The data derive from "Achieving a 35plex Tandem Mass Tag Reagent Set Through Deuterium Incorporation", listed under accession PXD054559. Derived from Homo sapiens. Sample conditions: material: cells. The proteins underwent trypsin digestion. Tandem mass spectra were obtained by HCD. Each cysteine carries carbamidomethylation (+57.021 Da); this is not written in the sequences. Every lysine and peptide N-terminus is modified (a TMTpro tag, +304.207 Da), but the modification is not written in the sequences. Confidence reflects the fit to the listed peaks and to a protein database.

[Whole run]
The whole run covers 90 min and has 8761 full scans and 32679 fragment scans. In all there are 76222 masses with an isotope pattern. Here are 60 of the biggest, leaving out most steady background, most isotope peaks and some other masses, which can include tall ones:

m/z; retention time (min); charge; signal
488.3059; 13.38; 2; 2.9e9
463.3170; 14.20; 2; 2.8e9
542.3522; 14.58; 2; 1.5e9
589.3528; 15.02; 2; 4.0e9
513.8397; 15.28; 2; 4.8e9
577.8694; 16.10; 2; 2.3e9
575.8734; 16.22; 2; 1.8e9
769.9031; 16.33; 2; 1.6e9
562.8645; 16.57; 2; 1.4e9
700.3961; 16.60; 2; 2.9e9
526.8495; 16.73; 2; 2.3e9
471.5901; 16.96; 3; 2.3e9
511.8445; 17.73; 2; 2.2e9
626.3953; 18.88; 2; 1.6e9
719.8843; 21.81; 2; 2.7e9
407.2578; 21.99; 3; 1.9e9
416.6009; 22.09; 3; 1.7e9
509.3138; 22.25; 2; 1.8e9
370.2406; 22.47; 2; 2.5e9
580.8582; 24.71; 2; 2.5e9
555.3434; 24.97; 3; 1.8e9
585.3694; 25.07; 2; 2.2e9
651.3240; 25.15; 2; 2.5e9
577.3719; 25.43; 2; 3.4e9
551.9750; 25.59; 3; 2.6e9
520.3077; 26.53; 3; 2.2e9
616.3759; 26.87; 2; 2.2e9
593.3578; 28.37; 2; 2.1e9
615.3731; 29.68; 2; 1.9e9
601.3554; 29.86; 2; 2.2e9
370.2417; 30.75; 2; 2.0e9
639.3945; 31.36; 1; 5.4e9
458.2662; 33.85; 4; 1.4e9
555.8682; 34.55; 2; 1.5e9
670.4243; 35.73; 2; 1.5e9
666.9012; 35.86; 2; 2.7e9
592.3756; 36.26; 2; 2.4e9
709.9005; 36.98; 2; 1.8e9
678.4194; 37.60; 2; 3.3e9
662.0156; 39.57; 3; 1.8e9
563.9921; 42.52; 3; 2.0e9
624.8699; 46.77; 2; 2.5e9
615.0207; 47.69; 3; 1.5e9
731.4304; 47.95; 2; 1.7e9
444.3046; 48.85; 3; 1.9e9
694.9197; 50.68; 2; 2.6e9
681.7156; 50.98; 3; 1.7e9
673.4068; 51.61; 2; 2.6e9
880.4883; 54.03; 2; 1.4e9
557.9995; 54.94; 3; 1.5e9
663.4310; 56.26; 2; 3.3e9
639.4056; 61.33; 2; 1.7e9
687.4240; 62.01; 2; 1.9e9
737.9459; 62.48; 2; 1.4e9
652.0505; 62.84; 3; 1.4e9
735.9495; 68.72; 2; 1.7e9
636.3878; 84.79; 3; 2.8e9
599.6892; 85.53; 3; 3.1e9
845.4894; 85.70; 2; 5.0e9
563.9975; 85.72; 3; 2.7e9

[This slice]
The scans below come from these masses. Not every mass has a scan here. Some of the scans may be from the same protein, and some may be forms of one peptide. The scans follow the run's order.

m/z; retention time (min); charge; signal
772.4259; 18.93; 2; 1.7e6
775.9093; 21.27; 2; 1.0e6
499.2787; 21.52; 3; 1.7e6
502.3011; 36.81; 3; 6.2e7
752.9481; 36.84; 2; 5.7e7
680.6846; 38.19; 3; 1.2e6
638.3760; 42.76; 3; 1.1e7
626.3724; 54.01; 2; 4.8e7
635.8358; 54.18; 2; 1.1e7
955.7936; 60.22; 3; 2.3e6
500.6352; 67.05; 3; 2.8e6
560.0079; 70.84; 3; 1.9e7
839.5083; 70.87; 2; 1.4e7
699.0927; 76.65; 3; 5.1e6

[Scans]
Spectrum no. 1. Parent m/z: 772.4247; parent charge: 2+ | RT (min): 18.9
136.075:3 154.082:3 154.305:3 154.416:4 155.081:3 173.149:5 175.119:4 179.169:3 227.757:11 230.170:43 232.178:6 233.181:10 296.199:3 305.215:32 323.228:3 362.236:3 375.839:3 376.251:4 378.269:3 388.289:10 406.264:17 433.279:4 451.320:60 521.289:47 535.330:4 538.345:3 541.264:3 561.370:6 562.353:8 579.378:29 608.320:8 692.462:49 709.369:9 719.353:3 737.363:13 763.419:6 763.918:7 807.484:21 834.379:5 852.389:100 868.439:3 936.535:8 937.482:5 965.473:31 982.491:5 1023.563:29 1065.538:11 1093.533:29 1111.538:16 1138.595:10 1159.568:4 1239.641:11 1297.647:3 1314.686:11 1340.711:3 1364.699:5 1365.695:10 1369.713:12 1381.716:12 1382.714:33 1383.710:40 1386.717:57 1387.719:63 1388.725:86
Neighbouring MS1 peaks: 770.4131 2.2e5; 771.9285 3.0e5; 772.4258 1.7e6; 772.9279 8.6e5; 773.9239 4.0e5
What each peak is: y1+ = 451.320, y2+ = 579.378, y3+ = 692.462, y4+ = 807.484, y5+ = 936.535, y6+ = 1023.563, y7+ = 1138.595, b1+ = 406.264, b2+ = 521.289, b3+ = 608.320, b4+ = 737.363, b5+ = 852.389, b6+ = 965.473, b7+ = 1093.533, y2-H2O+ = 561.370, y2-NH3+ = 562.353, b4-H2O+ = 719.353, b5-H2O+ = 834.379, a1+ = 378.269, a4+ = 709.369, a6+ = 937.482, a7+ = 1065.538, precursor-H2O++ = 763.419, precursor-NH3++ = 763.918, cleaved tag = 305.215
Interpretation: TDSEDLQK
Assignment confidence: secure
Competing matches: -
From: Prolyl endopeptidase-like (PREPL, Q4J6C6)

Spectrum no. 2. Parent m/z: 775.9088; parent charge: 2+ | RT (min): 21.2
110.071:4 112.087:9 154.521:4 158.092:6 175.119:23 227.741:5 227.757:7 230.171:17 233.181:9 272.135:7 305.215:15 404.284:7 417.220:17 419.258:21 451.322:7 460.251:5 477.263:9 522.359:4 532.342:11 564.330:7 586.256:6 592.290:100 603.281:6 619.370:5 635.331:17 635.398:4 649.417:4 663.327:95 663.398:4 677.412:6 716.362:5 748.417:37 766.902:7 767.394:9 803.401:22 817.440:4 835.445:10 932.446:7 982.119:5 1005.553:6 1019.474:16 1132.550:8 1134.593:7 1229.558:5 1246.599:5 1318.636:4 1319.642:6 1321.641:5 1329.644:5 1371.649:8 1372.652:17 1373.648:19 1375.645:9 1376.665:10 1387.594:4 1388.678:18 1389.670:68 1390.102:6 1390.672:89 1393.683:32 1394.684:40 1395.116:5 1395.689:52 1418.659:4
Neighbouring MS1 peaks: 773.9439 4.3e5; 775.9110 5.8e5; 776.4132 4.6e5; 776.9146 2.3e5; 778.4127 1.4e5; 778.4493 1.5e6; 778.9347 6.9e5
What each peak is: y1+ = 175.119, y3+ = 417.220, y5+ = 603.281, y6+ = 716.362, y7+ = 803.401, y8+ = 932.446, y9+ = 1019.474, y10+ = 1132.550, b1+ = 419.258, b2+ = 532.342, b3+ = 619.370, b4+ = 748.417, b5+ = 835.445, b7+ = 1005.553, b8+ = 1134.593, y1-NH3+ = 158.092, y2-NH3+ = 272.135, y5-NH3+ = 586.256, b5-H2O+ = 817.440, precursor-H2O++ = 766.902, precursor-NH3++ = 767.394, imm. R-NH3 = 112.087, cleaved tag = 305.215
Interpretation: NISESLGEQNR
Assignment confidence: secure
Competing matches: -
From: DNA endonuclease RBBP8 (RBBP8, Q99708)

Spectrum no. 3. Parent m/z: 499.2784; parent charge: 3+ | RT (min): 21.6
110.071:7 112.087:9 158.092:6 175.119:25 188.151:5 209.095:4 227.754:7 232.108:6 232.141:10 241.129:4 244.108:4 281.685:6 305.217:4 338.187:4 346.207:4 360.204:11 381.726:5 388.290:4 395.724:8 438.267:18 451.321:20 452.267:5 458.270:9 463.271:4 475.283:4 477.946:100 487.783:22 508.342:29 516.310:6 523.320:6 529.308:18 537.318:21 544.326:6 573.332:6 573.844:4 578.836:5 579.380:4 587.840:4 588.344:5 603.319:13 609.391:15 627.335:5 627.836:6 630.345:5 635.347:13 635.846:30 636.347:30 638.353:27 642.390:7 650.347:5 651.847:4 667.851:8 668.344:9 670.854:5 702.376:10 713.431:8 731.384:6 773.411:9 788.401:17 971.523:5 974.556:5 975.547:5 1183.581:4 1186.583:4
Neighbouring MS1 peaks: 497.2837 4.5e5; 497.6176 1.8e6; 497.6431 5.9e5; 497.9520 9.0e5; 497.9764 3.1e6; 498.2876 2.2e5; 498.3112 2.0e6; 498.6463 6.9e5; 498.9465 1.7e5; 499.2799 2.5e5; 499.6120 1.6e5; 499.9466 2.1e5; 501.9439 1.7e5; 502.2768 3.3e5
What each peak is: y1+ = 175.119, b3++ = 360.204, b4++ = 395.724, b5++ = 452.267, b6+ = 974.556, b6++ = 487.783, b7++ = 537.318, b8++ = 587.840, y1-NH3+ = 158.092, y4-CH4SO+ = 458.270, y5-CH4SO+ = 529.308, y6-CH4SO+ = 642.390, y7-CH4SO+ = 713.431, b2-NH3+ = 573.332, b3-NH3+ = 702.376, b4-NH3+ = 773.411, b8-H2O++ = 578.836, precursor-CH4SO+++ = 477.946, imm. R-NH3 = 112.087, cleaved tag = 305.217, b8++ M+1 = 588.344
Interpretation: REEAIAVTM[Oxidation]R
Assignment confidence: secure
Competing matches: -
From: E3 ubiquitin-protein ligase UBR5 (UBR5, O95071)

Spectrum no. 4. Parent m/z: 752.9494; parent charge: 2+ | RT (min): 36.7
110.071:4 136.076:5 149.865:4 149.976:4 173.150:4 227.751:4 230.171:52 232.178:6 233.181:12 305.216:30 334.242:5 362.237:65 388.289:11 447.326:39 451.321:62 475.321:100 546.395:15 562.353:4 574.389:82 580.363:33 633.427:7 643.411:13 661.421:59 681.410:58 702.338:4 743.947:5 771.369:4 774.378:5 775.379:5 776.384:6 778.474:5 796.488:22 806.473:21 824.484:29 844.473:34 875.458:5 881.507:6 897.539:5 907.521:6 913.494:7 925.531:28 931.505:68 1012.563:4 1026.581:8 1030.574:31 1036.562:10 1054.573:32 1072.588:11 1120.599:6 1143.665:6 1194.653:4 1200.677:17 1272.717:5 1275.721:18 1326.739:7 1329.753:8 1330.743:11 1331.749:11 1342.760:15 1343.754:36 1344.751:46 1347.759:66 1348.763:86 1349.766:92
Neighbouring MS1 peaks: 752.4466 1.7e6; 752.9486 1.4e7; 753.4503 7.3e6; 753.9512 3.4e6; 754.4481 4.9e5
What each peak is: y1+ = 451.321, y2+ = 580.363, y3+ = 681.410, y4+ = 844.473, y5+ = 931.505, y6+ = 1030.574, y7+ = 1143.665, b1+ = 362.237, b2+ = 475.321, b3+ = 574.389, b4+ = 661.421, b5+ = 824.484, b6+ = 925.531, b7+ = 1054.573, y2-H2O+ = 562.353, y5-H2O+ = 913.494, y6-H2O+ = 1012.563, b4-H2O+ = 643.411, b5-H2O+ = 806.473, b6-H2O+ = 907.521, b7-H2O+ = 1036.562, a1+ = 334.242, a2+ = 447.326, a3+ = 546.395, a4+ = 633.427, a5+ = 796.488, a6+ = 897.539, a7+ = 1026.581, precursor-H2O++ = 743.947, imm. Y = 136.076, cleaved tag = 305.216
Interpretation: GIVSYTEK
Assignment confidence: secure
Competing matches: -
From: Prolyl endopeptidase-like (PREPL, Q4J6C6)

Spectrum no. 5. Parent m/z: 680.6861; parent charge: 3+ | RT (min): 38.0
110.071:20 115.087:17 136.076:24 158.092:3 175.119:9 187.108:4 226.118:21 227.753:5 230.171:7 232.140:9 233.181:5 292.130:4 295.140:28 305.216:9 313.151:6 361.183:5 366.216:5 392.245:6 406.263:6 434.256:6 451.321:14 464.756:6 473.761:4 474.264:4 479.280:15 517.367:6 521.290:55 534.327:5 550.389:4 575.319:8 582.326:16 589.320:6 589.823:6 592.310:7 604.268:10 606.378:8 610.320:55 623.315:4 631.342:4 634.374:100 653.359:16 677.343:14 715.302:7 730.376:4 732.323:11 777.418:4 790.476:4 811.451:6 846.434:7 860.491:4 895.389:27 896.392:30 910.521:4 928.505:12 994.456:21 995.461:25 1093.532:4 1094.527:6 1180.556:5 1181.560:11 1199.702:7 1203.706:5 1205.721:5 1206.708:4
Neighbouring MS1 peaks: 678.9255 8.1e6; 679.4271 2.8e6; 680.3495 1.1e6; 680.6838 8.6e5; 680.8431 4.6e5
What each peak is: y1+ = 175.119, y2+ = 232.140, y3+ = 361.183, y5+ = 604.268, y6+ = 732.323, y7+ = 895.389, y8+ = 994.456, y9+ = 1093.532, y10+ = 1180.556, b1+ = 406.263, b2+ = 521.290, b3+ = 634.374, y1-NH3+ = 158.092, y6-NH3+ = 715.302, b6-H2O+ = 928.505, a3+ = 606.378, int. SV = 187.108, int. PQ = 226.118, int. YQ = 292.130, int. PQS-H2O = 295.140, int. PQS = 313.151, imm. Y = 136.076, cleaved tag = 305.216, y7+ M+1 = 896.392, y8+ M+1 = 995.461, y9+ M+1 = 1094.527, y10+ M+1 = 1181.560
Interpretation: TDLPQSVVYQNEEGR selected as M+1
Assignment confidence: secure
Competing matches: -
From: Centrosomal protein of 192 kDa (CEP192, Q8TEP8)

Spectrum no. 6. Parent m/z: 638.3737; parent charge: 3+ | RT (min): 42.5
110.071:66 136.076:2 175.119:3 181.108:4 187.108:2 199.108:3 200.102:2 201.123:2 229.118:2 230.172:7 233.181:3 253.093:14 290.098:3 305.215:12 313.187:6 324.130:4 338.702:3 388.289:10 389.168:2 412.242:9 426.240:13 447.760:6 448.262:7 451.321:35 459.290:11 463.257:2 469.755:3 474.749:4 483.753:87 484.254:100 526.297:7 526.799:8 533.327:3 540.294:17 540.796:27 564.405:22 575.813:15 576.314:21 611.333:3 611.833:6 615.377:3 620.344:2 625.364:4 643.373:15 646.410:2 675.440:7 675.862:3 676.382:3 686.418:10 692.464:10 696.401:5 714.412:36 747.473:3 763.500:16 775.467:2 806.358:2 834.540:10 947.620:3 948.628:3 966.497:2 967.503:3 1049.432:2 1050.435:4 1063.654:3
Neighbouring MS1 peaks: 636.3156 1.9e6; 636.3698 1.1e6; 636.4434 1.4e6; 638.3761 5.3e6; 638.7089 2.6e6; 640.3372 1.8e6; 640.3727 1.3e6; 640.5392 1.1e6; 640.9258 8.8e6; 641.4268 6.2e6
What each peak is: y1+ = 451.321, y2+ = 564.405, y3+ = 692.464, y4+ = 763.500, y5+ = 834.540, y6+ = 947.620, b2+ = 459.290, b4+ = 643.373, b5+ = 714.412, b6++ = 426.240, b7+ = 966.497, b7++ = 483.753, b8++ = 540.294, b9++ = 575.813, b10++ = 611.333, y3-NH3+ = 675.440, b4-H2O+ = 625.364, b5-H2O+ = 696.401, b7-H2O++ = 474.749, a4+ = 615.377, a5+ = 686.418, int. AQ = 200.102, int. DL-CO = 201.123, int. DL = 229.118, int. HD = 253.093, int. AQL = 313.187, int. AHD = 324.130, imm. H = 110.071, cleaved tag = 305.215, b7++ M+1 = 484.254, b9++ M+1 = 576.314, y6+ M+1 = 948.628
Interpretation: PGPSAHDLAAQLK
Assignment confidence: secure
Competing matches: -
From: E3 ubiquitin-protein ligase UBR5 (UBR5, O95071)

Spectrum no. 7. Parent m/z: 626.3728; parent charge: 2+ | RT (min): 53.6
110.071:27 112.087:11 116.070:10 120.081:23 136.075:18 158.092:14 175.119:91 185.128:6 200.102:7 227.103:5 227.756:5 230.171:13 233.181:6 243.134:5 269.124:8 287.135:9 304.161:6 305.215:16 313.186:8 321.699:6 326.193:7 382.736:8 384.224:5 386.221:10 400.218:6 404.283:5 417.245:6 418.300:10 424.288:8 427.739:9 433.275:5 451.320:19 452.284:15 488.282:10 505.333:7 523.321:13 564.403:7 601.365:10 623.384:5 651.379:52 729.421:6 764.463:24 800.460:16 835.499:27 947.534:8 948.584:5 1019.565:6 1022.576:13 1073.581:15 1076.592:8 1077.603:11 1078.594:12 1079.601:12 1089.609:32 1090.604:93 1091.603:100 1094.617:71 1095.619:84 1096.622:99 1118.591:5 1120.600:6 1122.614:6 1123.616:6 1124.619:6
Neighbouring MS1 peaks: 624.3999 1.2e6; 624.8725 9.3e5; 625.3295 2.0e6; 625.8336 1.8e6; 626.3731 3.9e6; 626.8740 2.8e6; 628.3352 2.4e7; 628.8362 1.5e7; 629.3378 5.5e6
What each peak is: y1+ = 175.119, y2+ = 304.161, y3+ = 417.245, y4+ = 488.282, y5+ = 601.365, y6+ = 729.421, y7+ = 800.460, b1+ = 452.284, b2+ = 523.321, b3+ = 651.379, b4+ = 764.463, b5+ = 835.499, b6+ = 948.584, y1-NH3+ = 158.092, y2-NH3+ = 287.135, y3-NH3+ = 400.218, a1+ = 424.288, a3+ = 623.384, int. AQL = 313.186, int. AQLA = 384.224, imm. R-NH3 = 112.087, imm. F = 120.081, cleaved tag = 305.215
Interpretation: FAQLALER
Assignment confidence: secure
Competing matches: -
From: E3 ubiquitin-protein ligase UBR5 (UBR5, O95071)

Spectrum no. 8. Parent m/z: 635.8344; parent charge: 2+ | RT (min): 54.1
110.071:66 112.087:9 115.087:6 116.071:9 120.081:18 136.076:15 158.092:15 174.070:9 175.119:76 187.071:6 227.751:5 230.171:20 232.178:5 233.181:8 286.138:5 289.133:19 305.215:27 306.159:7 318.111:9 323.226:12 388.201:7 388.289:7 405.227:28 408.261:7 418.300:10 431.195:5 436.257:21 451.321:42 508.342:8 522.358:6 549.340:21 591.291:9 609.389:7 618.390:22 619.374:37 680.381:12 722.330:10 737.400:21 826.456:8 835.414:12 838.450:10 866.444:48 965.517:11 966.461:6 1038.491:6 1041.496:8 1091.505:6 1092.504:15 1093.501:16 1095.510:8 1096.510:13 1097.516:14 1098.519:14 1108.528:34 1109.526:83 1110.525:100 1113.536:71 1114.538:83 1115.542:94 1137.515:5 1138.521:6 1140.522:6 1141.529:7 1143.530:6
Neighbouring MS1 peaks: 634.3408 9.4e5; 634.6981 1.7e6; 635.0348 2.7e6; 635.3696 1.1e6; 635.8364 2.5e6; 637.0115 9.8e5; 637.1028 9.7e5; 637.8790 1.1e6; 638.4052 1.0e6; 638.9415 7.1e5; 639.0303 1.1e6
What each peak is: y1+ = 175.119, y2+ = 306.159, y3+ = 405.227, y5+ = 591.291, y6+ = 722.330, y7+ = 835.414, b1+ = 436.257, b2+ = 549.340, b3+ = 680.381, b4+ = 737.400, b5+ = 866.444, b6+ = 965.517, y1-NH3+ = 158.092, y2-NH3+ = 289.133, y3-NH3+ = 388.201, a1+ = 408.261, a5+ = 838.450, int. GEV = 286.138, int. MGE = 318.111, int. LMGE = 431.195, imm. R-NH3 = 112.087, cleaved tag = 305.215
Interpretation: MLMGEVMR
Assignment confidence: secure
Competing matches: -
From: V-type proton ATPase subunit D (ATP6V1D, Q9Y5K8)

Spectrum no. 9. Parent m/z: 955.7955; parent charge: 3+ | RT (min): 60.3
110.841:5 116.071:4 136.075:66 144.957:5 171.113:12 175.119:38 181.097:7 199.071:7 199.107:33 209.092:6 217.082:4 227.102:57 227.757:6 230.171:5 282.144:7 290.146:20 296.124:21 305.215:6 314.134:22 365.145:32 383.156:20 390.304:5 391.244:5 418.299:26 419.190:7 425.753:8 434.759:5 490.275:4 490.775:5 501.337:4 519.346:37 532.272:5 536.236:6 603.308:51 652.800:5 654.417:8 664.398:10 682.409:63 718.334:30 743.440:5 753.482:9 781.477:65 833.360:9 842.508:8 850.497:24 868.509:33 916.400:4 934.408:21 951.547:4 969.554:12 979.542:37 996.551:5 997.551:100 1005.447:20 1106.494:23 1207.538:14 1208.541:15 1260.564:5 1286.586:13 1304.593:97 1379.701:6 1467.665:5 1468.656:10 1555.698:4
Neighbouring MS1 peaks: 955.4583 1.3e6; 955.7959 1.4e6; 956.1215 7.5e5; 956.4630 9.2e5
What each peak is: y1+ = 175.119, y2+ = 290.146, y3+ = 419.190, y4+ = 532.272, y5+ = 603.308, y6+ = 718.334, y7+ = 833.360, y8+ = 934.408, y9+ = 1005.447, y10+ = 1106.494, y11+ = 1207.538, y12+ = 1304.593, y12++ = 652.800, y13+ = 1467.665, b1+ = 418.299, b2+ = 519.346, b3+ = 682.409, b4+ = 781.477, b5+ = 868.509, b6+ = 997.551, y8-H2O+ = 916.400, y12-H2O+ = 1286.586, b2-H2O+ = 501.337, b3-H2O+ = 664.398, b5-H2O+ = 850.497, b6-H2O+ = 979.542, b10-H2O+ = 1379.701, a1+ = 390.304, a3+ = 654.417, a4+ = 753.482, a6+ = 969.554, int. PT-CO = 171.113, int. PT-H2O = 181.097, int. SE-H2O = 199.071, int. PT = 199.107, int. EP-H2O = 209.092, int. SE = 217.082, int. EP = 227.102, int. SEP-H2O = 296.124, int. SEP = 314.134, imm. Y = 136.075, cleaved tag = 305.215, y11+ M+1 = 1208.541, y13+ M+1 = 1468.656
Interpretation: LTYVSEPESSYPTTATDDALEDR selected as M+1
Assignment confidence: secure
Competing matches: -
From: Centrosomal protein of 192 kDa (CEP192, Q8TEP8)

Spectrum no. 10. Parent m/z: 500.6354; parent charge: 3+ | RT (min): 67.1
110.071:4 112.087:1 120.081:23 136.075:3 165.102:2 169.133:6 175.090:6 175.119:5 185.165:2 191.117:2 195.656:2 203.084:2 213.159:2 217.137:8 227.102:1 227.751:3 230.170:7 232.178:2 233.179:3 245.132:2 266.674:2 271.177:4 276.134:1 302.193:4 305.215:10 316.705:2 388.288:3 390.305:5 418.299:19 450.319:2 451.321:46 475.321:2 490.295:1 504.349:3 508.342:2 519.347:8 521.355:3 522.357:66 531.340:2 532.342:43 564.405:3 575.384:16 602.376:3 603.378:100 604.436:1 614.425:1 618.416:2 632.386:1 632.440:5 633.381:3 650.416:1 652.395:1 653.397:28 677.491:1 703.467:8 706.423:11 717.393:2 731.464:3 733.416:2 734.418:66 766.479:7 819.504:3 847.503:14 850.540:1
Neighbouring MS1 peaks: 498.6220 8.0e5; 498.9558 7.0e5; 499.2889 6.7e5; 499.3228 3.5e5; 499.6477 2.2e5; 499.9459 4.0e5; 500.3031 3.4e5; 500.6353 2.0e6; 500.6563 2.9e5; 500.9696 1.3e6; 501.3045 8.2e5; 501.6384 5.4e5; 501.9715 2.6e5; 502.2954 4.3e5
What each peak is: y1+ = 451.321, y2+ = 522.357, y3+ = 653.397, y4+ = 766.479, b1+ = 418.299, b2+ = 532.342, b3+ = 603.378, b4+ = 734.418, b5+ = 847.503, b4-NH3+ = 717.393, a1+ = 390.305, a2+ = 504.349, a3+ = 575.384, a4+ = 706.423, a5+ = 819.504, int. AM-CO = 175.090, int. AM = 203.084, int. ML-CO = 217.137, int. ML = 245.132, cleaved tag = 305.215
Interpretation: INAMLMAK
Assignment confidence: secure
Competing matches: -
From: KH homology domain-containing protein 4 (KHDC4, Q7Z7F0)

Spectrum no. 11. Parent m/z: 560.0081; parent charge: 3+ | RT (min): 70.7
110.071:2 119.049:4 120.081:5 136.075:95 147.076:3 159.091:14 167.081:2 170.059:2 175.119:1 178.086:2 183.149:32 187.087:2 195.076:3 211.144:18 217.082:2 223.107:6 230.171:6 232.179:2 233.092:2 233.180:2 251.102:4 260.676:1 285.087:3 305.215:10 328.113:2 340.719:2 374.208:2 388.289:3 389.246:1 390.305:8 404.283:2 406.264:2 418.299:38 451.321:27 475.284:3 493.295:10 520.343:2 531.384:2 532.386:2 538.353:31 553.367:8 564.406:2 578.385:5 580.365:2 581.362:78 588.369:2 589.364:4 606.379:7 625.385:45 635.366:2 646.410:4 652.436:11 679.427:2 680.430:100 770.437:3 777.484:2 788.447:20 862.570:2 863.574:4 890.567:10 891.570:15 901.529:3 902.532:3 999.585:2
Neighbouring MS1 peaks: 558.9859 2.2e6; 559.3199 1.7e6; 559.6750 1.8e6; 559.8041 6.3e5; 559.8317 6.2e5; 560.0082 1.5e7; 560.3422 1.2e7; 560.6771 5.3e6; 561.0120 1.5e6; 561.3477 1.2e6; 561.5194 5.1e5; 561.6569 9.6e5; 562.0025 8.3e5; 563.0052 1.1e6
What each peak is: y1+ = 451.321, y2+ = 538.353, y3+ = 625.385, y4+ = 788.447, y5+ = 901.529, b1+ = 418.299, b2+ = 581.362, b3+ = 680.430, b4+ = 777.484, b5+ = 890.567, y2-H2O+ = 520.343, y2-H2O++ = 260.676, y4-H2O+ = 770.437, a1+ = 390.305, a2+ = 553.367, a3+ = 652.436, a5+ = 862.570, int. PL-CO = 183.149, int. PL = 211.144, int. YS-CO = 223.107, int. YS-H2O = 233.092, int. YS = 251.102, int. PLY = 374.208, imm. Y = 136.075, cleaved tag = 305.215, y5+ M+1 = 902.532
Interpretation: LYVPLYSSK
Assignment confidence: secure
Competing matches: -
From: E3 ubiquitin-protein ligase UBR5 (UBR5, O95071)

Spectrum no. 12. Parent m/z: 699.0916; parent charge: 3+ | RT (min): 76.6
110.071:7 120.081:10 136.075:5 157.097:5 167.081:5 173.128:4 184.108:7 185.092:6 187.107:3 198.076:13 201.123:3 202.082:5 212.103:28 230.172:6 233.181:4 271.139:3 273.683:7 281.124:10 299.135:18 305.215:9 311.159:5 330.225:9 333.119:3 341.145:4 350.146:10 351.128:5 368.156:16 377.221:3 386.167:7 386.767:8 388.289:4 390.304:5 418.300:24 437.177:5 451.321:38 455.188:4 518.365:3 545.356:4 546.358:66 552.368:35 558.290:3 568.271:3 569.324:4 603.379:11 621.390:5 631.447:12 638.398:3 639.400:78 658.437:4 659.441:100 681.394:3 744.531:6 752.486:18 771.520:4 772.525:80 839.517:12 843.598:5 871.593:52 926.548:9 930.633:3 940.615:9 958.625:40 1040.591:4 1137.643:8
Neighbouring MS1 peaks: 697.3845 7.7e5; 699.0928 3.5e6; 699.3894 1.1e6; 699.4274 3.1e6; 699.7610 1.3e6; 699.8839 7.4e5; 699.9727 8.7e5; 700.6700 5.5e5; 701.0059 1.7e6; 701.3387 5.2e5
What each peak is: y1+ = 451.321, y2+ = 552.368, y3+ = 639.400, y4+ = 752.486, y5+ = 839.517, y6+ = 926.548, y7+ = 1040.591, y8+ = 1137.643, y8++ = 569.324, b1+ = 418.300, b2+ = 546.358, b3+ = 659.441, b4+ = 772.525, b5+ = 871.593, b6+ = 958.625, y3-H2O+ = 621.390, b6-H2O+ = 940.615, a1+ = 390.304, a2+ = 518.365, a3+ = 631.447, a4+ = 744.531, a5+ = 843.598, a6+ = 930.633, int. SP-CO = 157.097, int. SP-H2O = 167.081, int. SL-CO = 173.128, int. PN-CO = 184.108, int. SP = 185.092, int. VS = 187.107, int. SL = 201.123, int. NS = 202.082, int. PN = 212.103, int. SPN-H2O = 281.124, int. SPN = 299.135, int. SPNS = 386.167, cleaved tag = 305.215
Interpretation: LQILVSPNSSLSTK
Assignment confidence: secure
Competing matches: -
From: Centrosomal protein of 192 kDa (CEP192, Q8TEP8)

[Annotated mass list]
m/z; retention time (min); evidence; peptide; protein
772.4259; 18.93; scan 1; TDSEDLQK; PREPL
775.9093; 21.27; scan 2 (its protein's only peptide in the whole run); NISESLGEQNR; RBBP8 (rests on one peptide)
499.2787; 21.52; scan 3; REEAIAVTM[Oxidation]R; UBR5
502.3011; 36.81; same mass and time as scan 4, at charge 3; GIVSYTEK; PREPL
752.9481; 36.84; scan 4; GIVSYTEK; PREPL
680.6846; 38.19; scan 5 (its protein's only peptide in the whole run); TDLPQSVVYQNEEGR selected as M+1; CEP192 (rests on one peptide)
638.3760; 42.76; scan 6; PGPSAHDLAAQLK; UBR5
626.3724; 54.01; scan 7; FAQLALER; UBR5
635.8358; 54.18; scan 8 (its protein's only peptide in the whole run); MLMGEVMR; ATP6V1D (rests on one peptide)
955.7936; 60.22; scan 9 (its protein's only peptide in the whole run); LTYVSEPESSYPTTATDDALEDR selected as M+1; CEP192 (rests on one peptide)
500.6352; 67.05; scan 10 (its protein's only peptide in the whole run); INAMLMAK; KHDC4 (rests on one peptide)
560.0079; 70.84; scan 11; LYVPLYSSK; UBR5
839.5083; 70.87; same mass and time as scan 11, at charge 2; LYVPLYSSK; UBR5
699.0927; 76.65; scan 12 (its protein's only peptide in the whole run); LQILVSPNSSLSTK; CEP192 (rests on one peptide)

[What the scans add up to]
- Scans 1 and 4: 2 peptides of Prolyl endopeptidase-like (PREPL, Q4J6C6). These scans cover residues 464-471 and 652-659 of its 727 residues.
- Scans 3, 6, 7 and 11: 4 peptides of E3 ubiquitin-protein ligase UBR5 (UBR5, O95071). These scans cover residues 1324-1331, 1418-1427, 2137-2149 and 2772-2780 of its 2799 residues.
- Scans 5, 9 and 12: 3 peptides of Centrosomal protein of 192 kDa (CEP192, Q8TEP8). These scans cover residues 465-479, 1040-1062 and 2189-2202 of its 2537 residues.